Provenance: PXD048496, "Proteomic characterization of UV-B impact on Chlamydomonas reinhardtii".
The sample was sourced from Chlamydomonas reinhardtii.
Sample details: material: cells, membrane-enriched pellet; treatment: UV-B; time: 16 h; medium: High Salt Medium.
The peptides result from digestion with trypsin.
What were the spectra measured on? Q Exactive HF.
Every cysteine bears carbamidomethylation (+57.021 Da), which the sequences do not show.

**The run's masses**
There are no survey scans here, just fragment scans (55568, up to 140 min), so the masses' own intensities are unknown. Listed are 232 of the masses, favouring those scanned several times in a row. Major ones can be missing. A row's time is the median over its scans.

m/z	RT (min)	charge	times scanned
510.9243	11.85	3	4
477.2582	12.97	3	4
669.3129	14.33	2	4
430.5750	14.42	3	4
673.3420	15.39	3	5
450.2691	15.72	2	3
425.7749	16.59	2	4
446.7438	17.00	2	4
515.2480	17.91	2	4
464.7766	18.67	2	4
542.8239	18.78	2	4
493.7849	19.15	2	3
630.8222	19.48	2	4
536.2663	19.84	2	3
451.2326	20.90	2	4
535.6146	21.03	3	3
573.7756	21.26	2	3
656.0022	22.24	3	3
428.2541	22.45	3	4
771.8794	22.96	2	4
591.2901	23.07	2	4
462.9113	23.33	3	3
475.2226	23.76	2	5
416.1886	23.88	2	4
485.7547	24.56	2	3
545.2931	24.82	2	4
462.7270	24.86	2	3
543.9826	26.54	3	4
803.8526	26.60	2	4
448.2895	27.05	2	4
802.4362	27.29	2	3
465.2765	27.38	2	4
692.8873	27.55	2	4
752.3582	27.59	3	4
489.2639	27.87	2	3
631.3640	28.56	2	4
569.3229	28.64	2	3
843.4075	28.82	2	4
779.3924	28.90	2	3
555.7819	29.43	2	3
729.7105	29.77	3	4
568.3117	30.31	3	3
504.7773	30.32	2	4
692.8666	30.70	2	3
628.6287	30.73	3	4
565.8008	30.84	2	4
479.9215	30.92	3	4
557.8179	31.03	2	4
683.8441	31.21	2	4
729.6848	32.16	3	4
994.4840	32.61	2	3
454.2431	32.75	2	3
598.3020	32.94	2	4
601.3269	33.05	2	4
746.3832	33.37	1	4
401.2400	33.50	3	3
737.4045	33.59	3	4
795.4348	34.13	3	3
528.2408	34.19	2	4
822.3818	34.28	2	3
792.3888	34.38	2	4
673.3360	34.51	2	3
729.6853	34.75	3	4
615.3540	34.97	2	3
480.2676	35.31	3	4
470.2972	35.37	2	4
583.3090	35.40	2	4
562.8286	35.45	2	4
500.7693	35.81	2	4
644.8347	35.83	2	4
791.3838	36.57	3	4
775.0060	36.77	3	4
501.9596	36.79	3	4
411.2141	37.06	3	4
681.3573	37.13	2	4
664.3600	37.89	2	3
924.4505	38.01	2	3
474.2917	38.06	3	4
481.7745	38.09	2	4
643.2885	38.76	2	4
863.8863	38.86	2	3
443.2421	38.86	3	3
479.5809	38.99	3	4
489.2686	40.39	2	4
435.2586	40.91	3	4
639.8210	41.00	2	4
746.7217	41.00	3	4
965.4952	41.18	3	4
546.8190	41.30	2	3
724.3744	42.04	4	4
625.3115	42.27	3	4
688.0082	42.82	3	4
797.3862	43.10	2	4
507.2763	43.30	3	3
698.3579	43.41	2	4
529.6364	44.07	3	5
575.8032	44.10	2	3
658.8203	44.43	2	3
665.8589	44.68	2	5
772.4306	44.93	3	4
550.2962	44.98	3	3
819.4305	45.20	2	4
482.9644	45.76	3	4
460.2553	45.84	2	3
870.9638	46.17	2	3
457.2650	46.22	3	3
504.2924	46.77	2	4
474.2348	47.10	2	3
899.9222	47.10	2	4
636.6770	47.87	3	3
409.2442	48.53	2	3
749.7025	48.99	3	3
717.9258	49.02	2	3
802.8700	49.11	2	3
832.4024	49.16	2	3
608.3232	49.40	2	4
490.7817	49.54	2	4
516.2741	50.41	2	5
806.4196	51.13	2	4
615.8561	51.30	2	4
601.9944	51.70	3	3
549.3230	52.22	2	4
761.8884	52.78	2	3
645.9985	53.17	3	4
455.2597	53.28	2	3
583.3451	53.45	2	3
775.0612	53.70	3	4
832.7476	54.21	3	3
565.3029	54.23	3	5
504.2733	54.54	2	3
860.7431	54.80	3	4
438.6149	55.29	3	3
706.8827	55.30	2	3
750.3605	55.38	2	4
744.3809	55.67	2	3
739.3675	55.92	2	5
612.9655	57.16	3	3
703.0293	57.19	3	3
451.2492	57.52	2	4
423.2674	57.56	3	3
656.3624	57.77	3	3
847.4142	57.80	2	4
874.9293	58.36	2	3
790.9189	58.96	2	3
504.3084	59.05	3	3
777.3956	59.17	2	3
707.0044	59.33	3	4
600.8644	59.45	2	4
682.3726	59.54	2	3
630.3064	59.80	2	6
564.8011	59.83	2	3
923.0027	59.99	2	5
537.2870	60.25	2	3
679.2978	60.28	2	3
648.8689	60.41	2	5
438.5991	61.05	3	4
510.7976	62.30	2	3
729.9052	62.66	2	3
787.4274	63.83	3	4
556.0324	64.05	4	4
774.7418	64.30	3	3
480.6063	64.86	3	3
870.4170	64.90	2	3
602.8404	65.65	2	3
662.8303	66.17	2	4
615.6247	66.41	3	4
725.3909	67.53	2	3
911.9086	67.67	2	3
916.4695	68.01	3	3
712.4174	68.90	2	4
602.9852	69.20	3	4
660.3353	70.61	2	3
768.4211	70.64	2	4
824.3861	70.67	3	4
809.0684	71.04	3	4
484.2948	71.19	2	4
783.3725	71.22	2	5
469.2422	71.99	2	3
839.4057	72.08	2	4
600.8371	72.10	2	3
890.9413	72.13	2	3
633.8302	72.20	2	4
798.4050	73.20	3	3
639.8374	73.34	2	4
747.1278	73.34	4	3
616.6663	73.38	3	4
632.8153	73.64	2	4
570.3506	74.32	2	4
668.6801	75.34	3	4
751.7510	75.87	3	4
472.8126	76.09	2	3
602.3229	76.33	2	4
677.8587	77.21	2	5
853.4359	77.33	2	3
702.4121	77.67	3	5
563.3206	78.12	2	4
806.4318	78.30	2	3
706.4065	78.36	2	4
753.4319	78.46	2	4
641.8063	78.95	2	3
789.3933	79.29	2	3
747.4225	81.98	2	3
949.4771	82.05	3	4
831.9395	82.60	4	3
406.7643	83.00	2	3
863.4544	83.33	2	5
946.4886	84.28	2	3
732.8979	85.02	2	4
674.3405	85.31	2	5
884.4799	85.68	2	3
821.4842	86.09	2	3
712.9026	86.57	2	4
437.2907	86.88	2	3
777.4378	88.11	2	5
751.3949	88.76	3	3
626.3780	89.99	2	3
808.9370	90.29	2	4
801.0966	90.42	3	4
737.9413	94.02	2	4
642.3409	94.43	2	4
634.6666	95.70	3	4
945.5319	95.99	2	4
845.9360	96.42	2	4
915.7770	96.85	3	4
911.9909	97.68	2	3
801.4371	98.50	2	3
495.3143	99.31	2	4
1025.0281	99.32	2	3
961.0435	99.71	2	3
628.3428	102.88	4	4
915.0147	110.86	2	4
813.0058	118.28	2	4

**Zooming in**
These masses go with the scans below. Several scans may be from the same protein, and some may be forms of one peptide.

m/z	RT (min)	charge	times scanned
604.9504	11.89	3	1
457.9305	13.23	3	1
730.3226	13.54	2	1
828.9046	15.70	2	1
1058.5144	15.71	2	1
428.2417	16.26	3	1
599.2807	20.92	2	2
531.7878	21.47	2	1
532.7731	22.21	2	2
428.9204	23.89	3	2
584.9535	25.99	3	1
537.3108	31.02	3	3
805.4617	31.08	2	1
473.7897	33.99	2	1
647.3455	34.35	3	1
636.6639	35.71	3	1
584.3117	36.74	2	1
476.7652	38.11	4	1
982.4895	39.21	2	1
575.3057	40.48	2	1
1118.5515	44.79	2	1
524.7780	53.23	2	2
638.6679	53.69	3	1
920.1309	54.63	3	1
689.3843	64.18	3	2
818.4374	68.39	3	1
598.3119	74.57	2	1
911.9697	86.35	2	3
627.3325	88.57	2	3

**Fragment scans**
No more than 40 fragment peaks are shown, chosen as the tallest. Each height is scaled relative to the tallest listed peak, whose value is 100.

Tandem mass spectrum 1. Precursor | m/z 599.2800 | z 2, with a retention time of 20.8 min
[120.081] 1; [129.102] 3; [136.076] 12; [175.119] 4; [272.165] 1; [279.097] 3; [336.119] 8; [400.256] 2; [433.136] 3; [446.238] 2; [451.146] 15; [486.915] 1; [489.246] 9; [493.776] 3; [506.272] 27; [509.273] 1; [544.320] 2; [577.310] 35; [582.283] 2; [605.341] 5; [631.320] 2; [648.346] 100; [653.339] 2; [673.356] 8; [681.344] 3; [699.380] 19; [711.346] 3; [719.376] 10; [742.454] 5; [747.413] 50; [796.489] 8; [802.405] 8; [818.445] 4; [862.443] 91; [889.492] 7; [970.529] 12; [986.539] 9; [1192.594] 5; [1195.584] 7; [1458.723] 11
Matched peaks:
136.076: immonium Y
175.119: y1
279.097: internal YD
336.119: b3
433.136: b4-H2O
451.146: b4
489.246: y4-NH3
506.272: y4
577.310: y5
631.320: y6-NH3
648.346: y6
747.413: y7
862.443: y8
Possible identities:
* DGYDVAAPYAR, probability 0.99

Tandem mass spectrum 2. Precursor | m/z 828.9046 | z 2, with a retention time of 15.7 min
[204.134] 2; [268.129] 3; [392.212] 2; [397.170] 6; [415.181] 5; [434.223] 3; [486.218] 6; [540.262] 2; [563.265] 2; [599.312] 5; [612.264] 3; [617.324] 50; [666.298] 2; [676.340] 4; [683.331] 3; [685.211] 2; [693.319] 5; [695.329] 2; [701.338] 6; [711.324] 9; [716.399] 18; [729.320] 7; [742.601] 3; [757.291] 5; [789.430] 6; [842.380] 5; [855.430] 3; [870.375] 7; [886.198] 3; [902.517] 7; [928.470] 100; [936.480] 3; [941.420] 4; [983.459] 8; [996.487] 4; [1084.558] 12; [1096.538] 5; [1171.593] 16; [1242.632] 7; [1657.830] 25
Matched peaks:
268.129: b2-H2O
392.212: y4
397.170: b3-H2O
415.181: b3
486.218: b4
599.312: y7-H2O
612.264: b6-H2O
617.324: y7
711.324: b7-H2O
716.399: y8
928.470: y10
941.420: b9
1084.558: y12
1171.593: y13
1242.632: y14
Possible identities:
* (+27.99)-EKEASGVPDVPGAASSK, probability 0.30
* EK(+27.99)EASGVPDVPGAASSK, probability 0.05
* other, probability 0.65

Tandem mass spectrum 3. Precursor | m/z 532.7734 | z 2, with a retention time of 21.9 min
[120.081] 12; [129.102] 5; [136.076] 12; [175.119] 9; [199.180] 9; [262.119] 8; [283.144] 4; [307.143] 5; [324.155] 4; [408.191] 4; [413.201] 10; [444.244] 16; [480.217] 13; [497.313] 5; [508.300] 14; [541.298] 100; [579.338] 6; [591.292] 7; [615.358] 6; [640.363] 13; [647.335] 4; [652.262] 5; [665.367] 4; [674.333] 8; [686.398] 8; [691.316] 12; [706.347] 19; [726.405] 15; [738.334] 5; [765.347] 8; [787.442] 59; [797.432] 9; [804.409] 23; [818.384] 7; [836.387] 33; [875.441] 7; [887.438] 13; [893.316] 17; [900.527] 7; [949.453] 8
Matched peaks:
120.081: immonium F
129.102: y1-H2O
136.076: immonium Y
262.119: b3
324.155: internal PPE
444.244: y4
541.298: y5
640.363: y6
Possible identities:
* GGFYVPPEAK, probability 0.90

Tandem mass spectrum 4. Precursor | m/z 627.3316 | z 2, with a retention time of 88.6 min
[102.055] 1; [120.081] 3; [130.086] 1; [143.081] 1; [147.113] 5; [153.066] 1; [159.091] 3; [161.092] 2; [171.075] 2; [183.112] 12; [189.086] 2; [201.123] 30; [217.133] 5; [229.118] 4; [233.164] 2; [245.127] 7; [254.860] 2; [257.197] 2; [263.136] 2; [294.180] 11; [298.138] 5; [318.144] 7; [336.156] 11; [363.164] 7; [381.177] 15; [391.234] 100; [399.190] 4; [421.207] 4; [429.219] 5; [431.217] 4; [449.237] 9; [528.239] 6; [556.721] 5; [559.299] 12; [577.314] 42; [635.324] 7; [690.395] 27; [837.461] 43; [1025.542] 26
Matched peaks:
102.055: a1
120.081: immonium F
130.086: y1-NH3
147.113: y1
159.091: immonium W
161.092: internal ST-CO
171.075: internal ST-H2O
189.086: internal ST
201.123: a2
217.133: internal PF-CO
229.118: b2
245.127: internal PF
294.180: y2
298.138: b3-H2O
318.144: internal STF-H2O
336.156: internal STF
391.234: y3
399.190: b4-H2O
449.237: internal STFL
559.299: y4-H2O
577.314: y4
690.395: y5
837.461: y6
1025.542: y8
Possible identities:
* EVSTFLWPFK, probability 0.99

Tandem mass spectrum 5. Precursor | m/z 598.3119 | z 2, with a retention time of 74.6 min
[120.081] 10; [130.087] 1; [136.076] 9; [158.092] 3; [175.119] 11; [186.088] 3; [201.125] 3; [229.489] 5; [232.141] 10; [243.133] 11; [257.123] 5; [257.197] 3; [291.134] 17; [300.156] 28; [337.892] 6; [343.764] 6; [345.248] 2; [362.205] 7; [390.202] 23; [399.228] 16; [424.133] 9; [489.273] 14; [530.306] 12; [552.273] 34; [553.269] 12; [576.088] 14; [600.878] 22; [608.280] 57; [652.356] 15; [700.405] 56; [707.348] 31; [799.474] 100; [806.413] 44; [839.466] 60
Matched peaks:
120.081: immonium F
136.076: immonium Y
158.092: y1-NH3
175.119: y1
232.141: y2
291.134: b2
362.205: a3
390.202: b3
489.273: b4
608.280: y6
707.348: y7
806.413: y8
Possible identities:
* (+27.99)-VYVVVGGFDGR, probability 0.90

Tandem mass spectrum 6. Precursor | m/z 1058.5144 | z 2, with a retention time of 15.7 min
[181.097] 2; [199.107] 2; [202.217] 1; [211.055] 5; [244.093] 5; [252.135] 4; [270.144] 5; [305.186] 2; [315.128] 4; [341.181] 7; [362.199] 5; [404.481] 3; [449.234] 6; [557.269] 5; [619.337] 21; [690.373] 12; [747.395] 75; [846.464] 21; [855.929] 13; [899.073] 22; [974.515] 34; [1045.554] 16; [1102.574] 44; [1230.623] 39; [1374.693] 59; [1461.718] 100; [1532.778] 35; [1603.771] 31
Matched peaks:
181.097: internal PT-H2O
199.107: internal PT
244.093: b3
252.135: internal APT-H2O
270.144: internal APT
305.186: y3
315.128: b4
341.181: internal APTA
362.199: y4
449.234: y5
619.337: y7
690.373: y8
747.395: y9
846.464: y10
974.515: y12
1045.554: y13
1102.574: y14
1230.623: y16
1374.693: y18
1461.718: y19
1532.778: y20
1603.771: y21
Possible identities:
* ADGAPTAASGSGAGAGAVGAGLSGGTK, probability 0.99

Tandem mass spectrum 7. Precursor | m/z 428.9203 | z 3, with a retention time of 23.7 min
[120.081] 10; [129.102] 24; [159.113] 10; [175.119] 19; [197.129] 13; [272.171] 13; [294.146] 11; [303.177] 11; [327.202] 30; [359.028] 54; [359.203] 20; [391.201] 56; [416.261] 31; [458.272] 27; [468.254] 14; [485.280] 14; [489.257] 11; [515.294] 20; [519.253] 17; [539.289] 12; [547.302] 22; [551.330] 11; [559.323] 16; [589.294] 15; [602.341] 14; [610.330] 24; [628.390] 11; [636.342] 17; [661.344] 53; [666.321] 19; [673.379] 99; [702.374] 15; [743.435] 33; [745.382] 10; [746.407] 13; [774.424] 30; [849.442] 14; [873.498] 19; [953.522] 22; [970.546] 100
Matched peaks:
159.113: a2
175.119: y1
303.177: y2
327.202: internal VLN
416.261: y3
547.302: y4
661.344: y5
774.424: y6
873.498: y7
953.522: y8-NH3
970.546: y8
Possible identities:
* VSKPVLNMLQR, probability 0.99

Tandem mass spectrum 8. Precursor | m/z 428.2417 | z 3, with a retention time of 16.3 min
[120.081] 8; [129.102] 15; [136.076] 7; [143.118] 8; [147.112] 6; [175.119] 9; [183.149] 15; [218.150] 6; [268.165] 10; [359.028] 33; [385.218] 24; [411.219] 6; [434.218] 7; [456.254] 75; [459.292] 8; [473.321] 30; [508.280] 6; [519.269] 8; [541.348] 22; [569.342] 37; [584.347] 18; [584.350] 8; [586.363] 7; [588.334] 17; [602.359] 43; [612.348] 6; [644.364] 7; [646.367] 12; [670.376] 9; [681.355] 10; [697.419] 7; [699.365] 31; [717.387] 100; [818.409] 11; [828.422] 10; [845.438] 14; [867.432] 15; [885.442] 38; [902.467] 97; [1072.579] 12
Matched peaks:
129.102: y1-H2O
147.112: y1
183.149: a2
268.165: b3
456.254: internal EGRL
473.321: y4
508.280: y9++
584.350: y5-H2O
602.359: y5
681.355: b7
717.387: y6
828.422: y7-NH3
845.438: y7
885.442: y8-NH3
902.467: y8
1072.579: y10
Possible identities:
* PLGLGQDEGRLK, probability 0.99

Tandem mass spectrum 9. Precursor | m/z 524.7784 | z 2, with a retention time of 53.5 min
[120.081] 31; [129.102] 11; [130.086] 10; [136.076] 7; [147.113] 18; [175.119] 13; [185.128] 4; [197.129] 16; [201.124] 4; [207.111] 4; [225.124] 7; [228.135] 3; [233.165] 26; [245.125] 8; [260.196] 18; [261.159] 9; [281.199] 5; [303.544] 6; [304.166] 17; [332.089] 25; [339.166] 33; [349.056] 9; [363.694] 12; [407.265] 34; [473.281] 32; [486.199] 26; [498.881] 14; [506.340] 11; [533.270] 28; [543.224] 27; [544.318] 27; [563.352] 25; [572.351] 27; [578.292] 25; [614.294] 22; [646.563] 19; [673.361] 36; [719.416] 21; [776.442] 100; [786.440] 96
Matched peaks:
120.081: immonium F
129.102: y1-H2O
130.086: y1-NH3
147.113: y1
197.129: a2
207.111: b2-H2O
225.124: b2
260.196: y2
304.166: internal GVF
339.166: b3
407.265: y3
486.199: b4
506.340: y4
543.224: b5
563.352: y5
578.292: b6-CH4SO
Possible identities:
* (-17.03)-QLNM(+15.99)GVFLK, probability 0.99

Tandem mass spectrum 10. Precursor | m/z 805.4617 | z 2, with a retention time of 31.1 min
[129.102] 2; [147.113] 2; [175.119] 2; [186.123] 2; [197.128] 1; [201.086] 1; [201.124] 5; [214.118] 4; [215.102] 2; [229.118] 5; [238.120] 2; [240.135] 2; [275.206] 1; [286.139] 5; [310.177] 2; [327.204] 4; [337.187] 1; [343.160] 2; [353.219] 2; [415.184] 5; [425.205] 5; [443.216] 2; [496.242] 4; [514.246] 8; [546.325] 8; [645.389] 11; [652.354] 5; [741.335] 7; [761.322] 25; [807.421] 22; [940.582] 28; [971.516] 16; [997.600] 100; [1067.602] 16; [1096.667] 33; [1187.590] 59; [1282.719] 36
Matched peaks:
129.102: y1-H2O
147.113: y1
197.128: internal PV
201.086: internal EA
201.124: a2
215.102: internal VD
229.118: b2
275.206: y2
286.139: internal VDA
310.177: b3-H2O
343.160: internal DAVG
353.219: internal VGPV
425.205: b4-H2O
443.216: b4
496.242: b5-H2O
514.246: b5
546.325: y5
645.389: y6
940.582: y9
997.600: y10
1096.667: y11
1282.719: y13
Possible identities:
* EVVDAVGPVVVEAAKK, probability 0.99

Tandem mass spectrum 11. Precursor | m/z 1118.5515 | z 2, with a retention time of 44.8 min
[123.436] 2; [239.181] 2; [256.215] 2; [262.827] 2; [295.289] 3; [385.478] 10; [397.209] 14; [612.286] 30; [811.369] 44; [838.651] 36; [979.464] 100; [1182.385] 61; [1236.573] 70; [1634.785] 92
Matched peaks:
397.209: b4-H2O
612.286: y5
811.369: y8
979.464: y10
1236.573: y13
1634.785: y17
Possible identities:
* AELTVSPTTVEGAPAGAACFSAK as its M+1 isotope, probability 0.60
* other, probability 0.40

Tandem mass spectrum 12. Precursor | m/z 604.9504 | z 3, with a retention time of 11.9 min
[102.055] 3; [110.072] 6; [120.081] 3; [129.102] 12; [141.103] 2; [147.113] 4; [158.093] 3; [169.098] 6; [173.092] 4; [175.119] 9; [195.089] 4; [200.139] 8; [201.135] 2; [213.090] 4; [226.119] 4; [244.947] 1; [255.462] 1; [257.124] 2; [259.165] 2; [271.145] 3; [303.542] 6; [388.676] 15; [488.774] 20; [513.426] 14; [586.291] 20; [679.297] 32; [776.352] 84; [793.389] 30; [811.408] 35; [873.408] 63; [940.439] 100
Matched peaks:
102.055: a1
141.103: internal PA-CO
158.093: y1-NH3
169.098: internal PA
175.119: y1
388.676: y8++
679.297: y7
776.352: y8
793.389: b7-H2O
811.408: b7
873.408: y9
940.439: b8
Possible identities:
* ELERDPAEPPSTSGGDR, probability 0.90

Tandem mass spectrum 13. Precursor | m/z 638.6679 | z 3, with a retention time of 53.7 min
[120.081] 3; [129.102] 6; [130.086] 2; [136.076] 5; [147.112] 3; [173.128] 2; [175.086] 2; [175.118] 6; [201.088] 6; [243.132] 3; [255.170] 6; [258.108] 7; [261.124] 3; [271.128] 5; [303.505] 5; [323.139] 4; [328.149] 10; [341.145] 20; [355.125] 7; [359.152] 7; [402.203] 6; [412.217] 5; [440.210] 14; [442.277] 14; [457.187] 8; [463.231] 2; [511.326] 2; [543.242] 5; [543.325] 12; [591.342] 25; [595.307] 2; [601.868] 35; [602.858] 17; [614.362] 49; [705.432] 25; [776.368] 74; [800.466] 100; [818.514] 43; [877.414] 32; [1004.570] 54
Matched peaks:
175.118: y1
201.088: b2
258.108: b3
341.145: b4-H2O
359.152: b4
440.210: b5-H2O
442.277: y4
543.325: y5
614.362: y6
800.466: y8
Possible identities:
* (+27.99)-TAGTVGDVAGSAVSVATPVAR, probability 0.40
* other, probability 0.60

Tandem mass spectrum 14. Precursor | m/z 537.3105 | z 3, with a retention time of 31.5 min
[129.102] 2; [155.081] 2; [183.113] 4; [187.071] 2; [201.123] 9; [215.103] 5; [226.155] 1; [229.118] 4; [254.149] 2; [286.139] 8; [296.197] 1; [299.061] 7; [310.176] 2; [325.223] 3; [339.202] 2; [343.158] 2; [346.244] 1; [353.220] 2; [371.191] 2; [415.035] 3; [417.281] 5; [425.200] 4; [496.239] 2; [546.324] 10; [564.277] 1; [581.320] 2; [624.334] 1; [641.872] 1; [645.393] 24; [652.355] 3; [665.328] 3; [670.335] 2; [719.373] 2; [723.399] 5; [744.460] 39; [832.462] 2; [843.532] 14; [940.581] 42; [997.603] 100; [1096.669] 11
Same neutral mass as scan 10, at another charge and at about the same time. The peaks in common include scan 10's b2, y5, y6, y9, y10 and y11.
Matched peaks:
129.102: y1-H2O
155.081: internal GP
187.071: internal DA
201.123: a2
215.103: internal VD
229.118: b2
254.149: internal VGP
286.139: internal VDA
296.197: internal PVV
310.176: b3-H2O
343.158: internal DAVG
346.244: y3
353.220: internal VGPV
371.191: internal VEAA
417.281: y4
425.200: b4-H2O
496.239: b5-H2O
546.324: y5
641.872: y13++
645.393: y6
670.335: b7
723.399: b15-H2O++
744.460: y7
843.532: y8
940.581: y9
997.603: y10
1096.669: y11
Possible identities:
* EVVDAVGPVVVEAAKK, probability 0.99

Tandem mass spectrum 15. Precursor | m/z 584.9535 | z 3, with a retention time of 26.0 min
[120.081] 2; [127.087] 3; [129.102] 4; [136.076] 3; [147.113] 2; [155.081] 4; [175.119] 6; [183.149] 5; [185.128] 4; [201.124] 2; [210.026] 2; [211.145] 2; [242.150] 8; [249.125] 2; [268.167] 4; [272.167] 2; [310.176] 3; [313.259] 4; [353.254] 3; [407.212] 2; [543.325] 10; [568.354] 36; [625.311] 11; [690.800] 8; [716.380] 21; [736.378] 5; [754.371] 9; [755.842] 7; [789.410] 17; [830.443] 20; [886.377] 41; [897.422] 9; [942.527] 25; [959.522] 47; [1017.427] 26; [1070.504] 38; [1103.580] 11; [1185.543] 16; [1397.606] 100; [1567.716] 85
Matched peaks:
136.076: immonium Y
175.119: y1
183.149: internal LP-CO
185.128: b2
211.145: internal LP
242.150: b3
268.167: internal GLP
690.800: y11-NH3++
754.371: y6
755.842: y12++
1070.504: y8
1185.543: y9
1397.606: y11
1567.716: y13
Possible identities:
* ALGLPDDCREYTSVR as its M+1 isotope, probability 0.99

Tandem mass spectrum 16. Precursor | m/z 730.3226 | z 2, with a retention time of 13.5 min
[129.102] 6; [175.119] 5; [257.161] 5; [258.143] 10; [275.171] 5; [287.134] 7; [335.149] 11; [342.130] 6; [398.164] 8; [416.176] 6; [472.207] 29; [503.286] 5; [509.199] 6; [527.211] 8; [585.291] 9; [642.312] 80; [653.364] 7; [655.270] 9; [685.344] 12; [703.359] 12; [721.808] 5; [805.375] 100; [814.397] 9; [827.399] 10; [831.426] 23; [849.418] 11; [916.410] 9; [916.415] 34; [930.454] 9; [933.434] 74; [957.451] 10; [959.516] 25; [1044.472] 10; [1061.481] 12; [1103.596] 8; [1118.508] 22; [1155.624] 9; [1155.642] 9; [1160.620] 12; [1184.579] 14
Matched peaks:
175.119: y1
287.134: internal TGQ
335.149: y2
342.130: b3
416.176: internal ETGQ
472.207: y3
509.199: b5-H2O
527.211: b5
585.291: y4
642.312: y5
655.270: b6
721.808: p-NH3++
805.375: y6
916.410: y7-NH3
933.434: y7
1044.472: y8-NH3
1061.481: y8
1118.508: y9
Possible identities:
* (-17.03)-QETGQQYGLHCR, probability 0.99

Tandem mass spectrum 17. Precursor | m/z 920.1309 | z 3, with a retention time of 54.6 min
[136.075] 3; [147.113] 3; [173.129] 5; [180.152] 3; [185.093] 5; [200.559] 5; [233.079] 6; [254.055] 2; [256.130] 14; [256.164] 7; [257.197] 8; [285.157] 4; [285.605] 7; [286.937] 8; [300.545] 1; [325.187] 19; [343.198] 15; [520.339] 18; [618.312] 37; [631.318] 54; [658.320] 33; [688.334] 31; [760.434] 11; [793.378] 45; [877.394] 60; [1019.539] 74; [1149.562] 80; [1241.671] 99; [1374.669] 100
Matched peaks: none
Possible identities: no peptide assigned

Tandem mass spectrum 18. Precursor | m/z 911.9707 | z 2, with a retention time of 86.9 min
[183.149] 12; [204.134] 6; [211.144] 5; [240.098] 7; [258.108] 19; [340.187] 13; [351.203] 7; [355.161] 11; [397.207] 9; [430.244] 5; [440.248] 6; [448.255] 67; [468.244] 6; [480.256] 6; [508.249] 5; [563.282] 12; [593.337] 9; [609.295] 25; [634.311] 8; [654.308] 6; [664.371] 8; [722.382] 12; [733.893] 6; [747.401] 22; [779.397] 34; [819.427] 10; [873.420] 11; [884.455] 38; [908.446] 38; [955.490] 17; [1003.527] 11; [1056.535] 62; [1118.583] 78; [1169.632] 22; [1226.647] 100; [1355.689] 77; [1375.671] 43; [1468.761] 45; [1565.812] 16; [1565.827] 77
Matched peaks:
183.149: internal PI-CO
204.134: y2
211.144: internal PI
240.098: b2-H2O
258.108: b2
340.187: internal PIE
351.203: y3
355.161: b3
397.207: internal PIEG
430.244: y4-H2O
440.248: a4
448.255: y4
468.244: b4
563.282: y5
634.311: y6
654.308: b6
747.401: y7
884.455: y8
955.490: y9
1056.535: y10
1169.632: y11
1226.647: y12
1355.689: y13
1375.671: b13
1468.761: y14
1565.827: y15
Possible identities:
* (+27.99)-TQPIEGLTAHLADPFGK, probability 0.90

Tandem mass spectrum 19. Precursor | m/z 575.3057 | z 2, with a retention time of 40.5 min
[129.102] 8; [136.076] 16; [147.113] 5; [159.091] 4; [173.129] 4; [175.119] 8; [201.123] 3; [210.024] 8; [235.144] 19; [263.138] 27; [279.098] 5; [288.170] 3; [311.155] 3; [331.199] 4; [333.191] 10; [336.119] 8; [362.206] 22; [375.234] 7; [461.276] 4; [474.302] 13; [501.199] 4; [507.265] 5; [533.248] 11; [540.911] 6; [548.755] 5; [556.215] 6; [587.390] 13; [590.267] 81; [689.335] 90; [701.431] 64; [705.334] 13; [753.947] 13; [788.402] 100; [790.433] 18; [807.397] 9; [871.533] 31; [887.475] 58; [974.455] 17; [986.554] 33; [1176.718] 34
Matched peaks:
136.076: immonium Y
175.119: y1
235.144: a2
263.138: b2
362.206: b3
461.276: b4
533.248: y5
590.267: y6
689.335: y7
788.402: y8
887.475: y9
Possible identities:
* VYVVVGGFD(-18.01)GR, probability 0.85
* other, probability 0.15

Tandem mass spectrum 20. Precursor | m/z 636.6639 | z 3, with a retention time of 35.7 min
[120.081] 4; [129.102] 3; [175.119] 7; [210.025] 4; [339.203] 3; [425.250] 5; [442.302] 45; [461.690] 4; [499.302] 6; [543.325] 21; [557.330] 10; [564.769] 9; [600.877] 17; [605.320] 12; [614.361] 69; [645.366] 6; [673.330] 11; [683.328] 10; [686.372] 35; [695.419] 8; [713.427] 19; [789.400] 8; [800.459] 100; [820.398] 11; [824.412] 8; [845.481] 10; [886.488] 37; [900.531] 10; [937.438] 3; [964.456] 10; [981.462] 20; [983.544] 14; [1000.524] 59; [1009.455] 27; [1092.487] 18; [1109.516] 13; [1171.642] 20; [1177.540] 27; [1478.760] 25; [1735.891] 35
Matched peaks:
175.119: y1
425.250: y4-NH3
543.325: y5
614.361: y6
695.419: y7-H2O
713.427: y7
800.459: y8
981.462: a12
1009.455: b12
1177.540: b14-H2O
1478.760: y16
1735.891: y19
Possible identities:
* TAGTVGDVAGSAVSVATPVAR + a sodium ion in place of a proton (+21.982 Da) (site open), probability 0.40
* other, probability 0.60

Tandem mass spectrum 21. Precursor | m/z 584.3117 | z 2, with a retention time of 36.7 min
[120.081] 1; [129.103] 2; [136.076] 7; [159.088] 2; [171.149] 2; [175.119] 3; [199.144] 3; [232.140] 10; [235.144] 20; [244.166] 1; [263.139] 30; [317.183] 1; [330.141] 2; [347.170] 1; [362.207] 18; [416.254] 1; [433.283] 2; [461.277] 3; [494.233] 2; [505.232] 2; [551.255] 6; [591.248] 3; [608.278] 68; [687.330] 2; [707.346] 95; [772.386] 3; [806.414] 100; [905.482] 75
Relative to scan 19, the neutral mass is about 18.01 Da heavier. The peaks in common include scan 19's b2, b3, b4 and y1. Moved by the same mass: scan 19's y5 to 551.255, y6 to 608.278, y7 to 707.346, y8 to 806.414, y9 to 905.482.
Matched peaks:
120.081: immonium F
136.076: immonium Y
171.149: internal VV-CO
175.119: y1
199.144: internal VV
232.140: y2
235.144: a2
263.139: b2
330.141: y3-NH3
347.170: y3
362.207: b3
433.283: a4
461.277: b4
494.233: y4
551.255: y5
591.248: y6-NH3
608.278: y6
707.346: y7
806.414: y8
905.482: y9
Possible identities:
* VYVVVGGFDGR, probability 0.99

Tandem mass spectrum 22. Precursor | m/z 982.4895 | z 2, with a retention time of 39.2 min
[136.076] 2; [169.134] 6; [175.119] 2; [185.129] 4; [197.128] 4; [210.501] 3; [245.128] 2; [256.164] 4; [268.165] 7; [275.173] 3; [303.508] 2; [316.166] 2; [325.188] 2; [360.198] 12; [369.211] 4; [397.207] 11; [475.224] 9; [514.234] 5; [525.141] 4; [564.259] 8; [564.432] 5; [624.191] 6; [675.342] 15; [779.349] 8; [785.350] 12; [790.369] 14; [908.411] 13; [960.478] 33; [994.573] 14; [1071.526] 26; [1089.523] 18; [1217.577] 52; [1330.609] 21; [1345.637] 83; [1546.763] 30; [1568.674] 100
Matched peaks:
136.076: immonium Y
175.119: y1
185.129: b2
256.164: b3
360.198: y3
475.224: y4
675.342: y6
790.369: y7
960.478: y9
1217.577: y11
1345.637: y12
Possible identities:
* IAAYSLQEQGLDTVDANR, probability 0.98

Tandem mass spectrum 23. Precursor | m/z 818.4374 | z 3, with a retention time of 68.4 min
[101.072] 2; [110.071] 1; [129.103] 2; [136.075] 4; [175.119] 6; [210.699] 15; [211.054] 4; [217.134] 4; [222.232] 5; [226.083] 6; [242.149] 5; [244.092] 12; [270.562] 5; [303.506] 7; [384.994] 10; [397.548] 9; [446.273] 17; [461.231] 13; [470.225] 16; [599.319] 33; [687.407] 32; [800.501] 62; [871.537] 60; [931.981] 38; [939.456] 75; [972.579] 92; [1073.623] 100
Matched peaks:
101.072: immonium Q
175.119: y1
226.083: b2-H2O
242.149: internal QL
244.092: b2
446.273: y4
461.231: b8-H2O++
470.225: b8++
599.319: b5
687.407: y6
800.501: y7
871.537: y8
939.456: b8
972.579: y9
1073.623: y10
Possible identities:
* (+27.99)-SQLKNPQDIEAQTTALQIASLR, probability 0.40
* other, probability 0.60

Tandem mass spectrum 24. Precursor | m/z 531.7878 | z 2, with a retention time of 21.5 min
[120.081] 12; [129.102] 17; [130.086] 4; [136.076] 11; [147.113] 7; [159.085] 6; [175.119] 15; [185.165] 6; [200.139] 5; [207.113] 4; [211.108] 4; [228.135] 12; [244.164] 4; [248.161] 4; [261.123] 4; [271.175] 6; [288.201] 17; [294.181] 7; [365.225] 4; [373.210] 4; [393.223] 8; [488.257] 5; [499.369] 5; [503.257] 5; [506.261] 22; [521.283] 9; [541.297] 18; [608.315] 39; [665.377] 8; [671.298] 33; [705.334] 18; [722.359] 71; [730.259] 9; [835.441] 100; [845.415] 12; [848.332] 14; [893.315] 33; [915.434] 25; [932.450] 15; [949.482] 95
Matched peaks:
120.081: immonium F
175.119: y1
200.139: a2
211.108: b2-NH3
228.135: b2
393.223: y3
521.283: y4
608.315: y5
705.334: y6-NH3
722.359: y6
835.441: y7
932.450: y8-NH3
949.482: y8
Possible identities:
* INLNSQFAR, probability 0.99

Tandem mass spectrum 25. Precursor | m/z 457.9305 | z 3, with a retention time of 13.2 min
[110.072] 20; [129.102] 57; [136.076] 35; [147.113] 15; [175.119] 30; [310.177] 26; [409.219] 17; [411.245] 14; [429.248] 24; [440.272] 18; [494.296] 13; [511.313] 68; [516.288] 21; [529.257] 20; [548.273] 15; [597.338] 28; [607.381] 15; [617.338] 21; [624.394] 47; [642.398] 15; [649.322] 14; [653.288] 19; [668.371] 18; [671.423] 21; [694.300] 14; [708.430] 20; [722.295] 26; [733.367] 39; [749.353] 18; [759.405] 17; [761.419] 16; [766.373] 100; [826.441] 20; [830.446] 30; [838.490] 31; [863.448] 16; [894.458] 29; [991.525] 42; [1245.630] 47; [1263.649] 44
Matched peaks:
110.072: immonium H
136.076: immonium Y
175.119: y1
440.272: y3
511.313: y4
516.288: b4-H2O
624.394: y5
649.322: b5
838.490: y7
Possible identities:
* KYLEDVIAHKR, probability 0.99
Further peaks fit a co-eluting peptide: GPNDPKLEDAYR [z=3] - y3 409.219, y5 653.288, y6 766.373, y8 991.525

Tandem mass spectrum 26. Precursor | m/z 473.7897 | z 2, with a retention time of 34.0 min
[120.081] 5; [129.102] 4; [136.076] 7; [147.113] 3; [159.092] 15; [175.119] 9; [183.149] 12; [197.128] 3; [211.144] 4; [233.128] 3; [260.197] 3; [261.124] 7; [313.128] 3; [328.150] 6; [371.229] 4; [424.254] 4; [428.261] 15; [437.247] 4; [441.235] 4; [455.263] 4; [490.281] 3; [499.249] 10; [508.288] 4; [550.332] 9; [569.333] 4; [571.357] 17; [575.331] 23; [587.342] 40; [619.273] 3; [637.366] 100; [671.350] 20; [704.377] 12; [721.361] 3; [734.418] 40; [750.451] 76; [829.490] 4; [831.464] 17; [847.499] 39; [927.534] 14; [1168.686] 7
Matched peaks:
136.076: immonium Y
175.119: y1
183.149: internal PI-CO
197.128: b2
211.144: internal PI
424.254: y7++
437.247: y3
550.332: y4
637.366: y5
750.451: y6
829.490: y7-H2O
847.499: y7
Possible identities:
* VPISLVYR, probability 0.99

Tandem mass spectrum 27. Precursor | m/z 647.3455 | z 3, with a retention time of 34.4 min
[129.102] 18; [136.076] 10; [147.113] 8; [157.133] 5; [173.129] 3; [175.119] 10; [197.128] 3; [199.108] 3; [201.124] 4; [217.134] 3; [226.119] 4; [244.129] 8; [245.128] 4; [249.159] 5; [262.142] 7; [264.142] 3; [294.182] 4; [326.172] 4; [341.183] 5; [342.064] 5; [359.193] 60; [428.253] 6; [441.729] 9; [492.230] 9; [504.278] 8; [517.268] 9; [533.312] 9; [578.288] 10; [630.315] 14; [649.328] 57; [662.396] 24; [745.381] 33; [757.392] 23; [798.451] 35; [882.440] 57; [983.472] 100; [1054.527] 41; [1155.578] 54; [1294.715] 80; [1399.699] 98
Matched peaks:
157.133: a2
175.119: y1
217.134: internal PF-CO
244.129: internal KD
245.128: internal PF
326.172: internal DLP
428.253: b4
441.729: y7++
517.268: y4
578.288: y10++
745.381: y6
882.440: y7
983.472: y8
1054.527: y9
1155.578: y10
1294.715: b12
1399.699: y12
Possible identities:
* ALKDLPFTATHVEENVR, probability 0.99

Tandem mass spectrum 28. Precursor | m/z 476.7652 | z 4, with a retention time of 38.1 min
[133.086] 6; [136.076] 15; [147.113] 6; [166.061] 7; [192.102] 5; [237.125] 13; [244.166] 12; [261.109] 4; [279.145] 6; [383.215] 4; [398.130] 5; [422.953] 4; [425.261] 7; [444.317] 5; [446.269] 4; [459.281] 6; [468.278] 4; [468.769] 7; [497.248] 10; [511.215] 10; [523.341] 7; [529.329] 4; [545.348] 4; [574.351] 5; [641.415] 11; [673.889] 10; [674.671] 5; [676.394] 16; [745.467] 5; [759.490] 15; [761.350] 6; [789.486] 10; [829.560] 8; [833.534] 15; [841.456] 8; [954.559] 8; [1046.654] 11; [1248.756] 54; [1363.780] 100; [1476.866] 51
Matched peaks:
136.076: immonium Y
237.125: a2
425.261: y3
574.351: y10++
833.534: y7
1046.654: y9
1248.756: y11
1363.780: y12
1476.866: y13
Possible identities:
* YTYLDTTGRPVLVLHR, probability 0.90

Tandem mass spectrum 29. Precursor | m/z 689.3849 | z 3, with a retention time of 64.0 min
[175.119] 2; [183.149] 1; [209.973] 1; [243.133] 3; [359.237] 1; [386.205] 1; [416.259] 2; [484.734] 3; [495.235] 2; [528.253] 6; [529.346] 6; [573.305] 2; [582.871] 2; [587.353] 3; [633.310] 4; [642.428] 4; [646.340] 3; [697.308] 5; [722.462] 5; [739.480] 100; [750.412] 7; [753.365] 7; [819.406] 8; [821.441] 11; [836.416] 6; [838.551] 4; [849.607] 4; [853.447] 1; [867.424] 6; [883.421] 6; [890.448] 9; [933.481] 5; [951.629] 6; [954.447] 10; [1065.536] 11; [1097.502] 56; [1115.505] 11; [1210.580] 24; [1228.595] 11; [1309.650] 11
Matched peaks:
175.119: y1
243.133: internal EL
416.259: y3
484.734: b8-H2O++
528.253: b4-H2O
529.346: y4
642.428: y5
722.462: y6-NH3
739.480: y6
753.365: b6-H2O
838.551: y7
867.424: b7-H2O
951.629: y8
1097.502: b9-H2O
1115.505: b9
1210.580: b10-H2O
1228.595: b10
1309.650: b11-H2O
Possible identities:
* EPYRPQNTELVPLLLQR, probability 0.90

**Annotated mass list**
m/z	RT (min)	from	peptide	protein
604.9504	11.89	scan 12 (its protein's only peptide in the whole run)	ELERDPAEPPSTSGGDR	Amine oxidase domain-containing protein (A0A2K3DFE7) (rests on one peptide)
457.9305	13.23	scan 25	KYLEDVIAHKR	Uncharacterized protein (A8HS59)
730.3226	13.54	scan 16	(-17.03)-QETGQQYGLHCR	Prolyl endopeptidase (A0A2K3CNQ9)
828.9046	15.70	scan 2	(+27.99)-EKEASGVPDVPGAASSK (only a guess)	Rhodanese domain-containing protein (A8JGM1), if the peptide is right
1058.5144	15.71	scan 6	ADGAPTAASGSGAGAGAVGAGLSGGTK	Ubiquitin thioesterase OTU (A0A2K3DNK4)
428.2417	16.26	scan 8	PLGLGQDEGRLK	Chlorophyll a-b binding protein, chloroplastic (Q8S567)
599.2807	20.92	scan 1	DGYDVAAPYAR	Rhodanese domain-containing protein (A8JGM1)
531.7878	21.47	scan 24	INLNSQFAR	Dolichyl-diphosphooligosaccharide--protein glycosyltransferase subunit 1 (A0A2K3D477)
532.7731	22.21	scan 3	GGFYVPPEAK	60S ribosomal protein L7 (A0A2K3D598)
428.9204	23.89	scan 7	VSKPVLNMLQR	60S ribosomal protein L7 (A0A2K3D598)
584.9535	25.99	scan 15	ALGLPDDCREYTSVR as its M+1 isotope	GTP cyclohydrolase II (A0A2K3DDB1)
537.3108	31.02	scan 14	EVVDAVGPVVVEAAKK	Rhodanese domain-containing protein (A8JGM1)
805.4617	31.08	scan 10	EVVDAVGPVVVEAAKK	Rhodanese domain-containing protein (A8JGM1)
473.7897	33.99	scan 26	VPISLVYR	Prolyl endopeptidase (A0A2K3CNQ9)
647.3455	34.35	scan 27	ALKDLPFTATHVEENVR	Phosphoglycerate mutase (A0A2K3DQE1)
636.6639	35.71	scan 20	TAGTVGDVAGSAVSVATPVAR and a sodium ion in place of a proton (+21.982 Da), position not fixed by the fragments (only a guess)	Rhodanese domain-containing protein (A8JGM1), if the peptide is right
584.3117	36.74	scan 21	VYVVVGGFDGR	Rhodanese domain-containing protein (A8JGM1)
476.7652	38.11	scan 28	YTYLDTTGRPVLVLHR	Dolichyl-diphosphooligosaccharide--protein glycosyltransferase subunit 1 (A0A2K3D477)
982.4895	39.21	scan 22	IAAYSLQEQGLDTVDANR	GTP cyclohydrolase II (A0A2K3DDB1)
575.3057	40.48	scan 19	VYVVVGGFD(-18.01)GR	Rhodanese domain-containing protein (A8JGM1)
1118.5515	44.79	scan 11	AELTVSPTTVEGAPAGAACFSAK as its M+1 isotope (uncertain)	Dolichyl-diphosphooligosaccharide--protein glycosyltransferase subunit 1 (A0A2K3D477), if the peptide is right
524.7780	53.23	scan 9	(-17.03)-QLNM(+15.99)GVFLK	60S ribosomal protein L7 (A0A2K3D598)
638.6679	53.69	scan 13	(+27.99)-TAGTVGDVAGSAVSVATPVAR (only a guess)	Rhodanese domain-containing protein (A8JGM1), if the peptide is right
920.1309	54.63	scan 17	unknown	-
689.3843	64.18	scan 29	EPYRPQNTELVPLLLQR	Phosphoglycerate mutase (A0A2K3DQE1)
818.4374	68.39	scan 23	(+27.99)-SQLKNPQDIEAQTTALQIASLR (only a guess)	Rhodanese domain-containing protein (A8JGM1), if the peptide is right
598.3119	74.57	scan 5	(+27.99)-VYVVVGGFDGR	Rhodanese domain-containing protein (A8JGM1)
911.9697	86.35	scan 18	(+27.99)-TQPIEGLTAHLADPFGK	Chlorophyll a-b binding protein, chloroplastic (Q8S567)
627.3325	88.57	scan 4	EVSTFLWPFK	60S ribosomal protein L7 (A0A2K3D598)

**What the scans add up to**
- Scans 1, 5, 10, 14, 19 and 21: 3 peptides of Rhodanese domain-containing protein (CHLRE_12g497300v5, A8JGM1). These scans cover residues 91-117 and 327-337 of its 378 residues. Scans 2, 13, 20 and 23 may belong here too.
- Scans 3, 4, 7 and 9: 4 peptides of 60S ribosomal protein L7 (CHLRE_12g537800v5, A0A2K3D598). These scans cover residues 70-79, 107-126 and 194-203 of its 239 residues.
- Scans 8 and 18: 2 peptides of Chlorophyll a-b binding protein, chloroplastic (Q8S567). These scans cover residues 53-64 and 181-197 of its 222 residues.
- Scans 15 and 22: 2 peptides of GTP cyclohydrolase II (CHLRE_09g393900v5, A0A2K3DDB1). These scans cover residues 186-218 of its 456 residues.
- Scans 16 and 26: 2 peptides of Prolyl endopeptidase (CHLRE_17g697650v5, A0A2K3CNQ9). These scans cover residues 193-204 and 557-564 of its 839 residues.
- Scans 24 and 28: 2 peptides of Dolichyl-diphosphooligosaccharide--protein glycosyltransferase subunit 1 (CHLRE_12g523300v5, A0A2K3D477). These scans cover residues 30-38 and 384-399 of its 601 residues. Scan 11 may belong here too.
- Scans 27 and 29: 2 peptides of Phosphoglycerate mutase (CHLRE_06g293150v5, A0A2K3DQE1). These scans cover residues 192-208 and 324-340 of its 350 residues.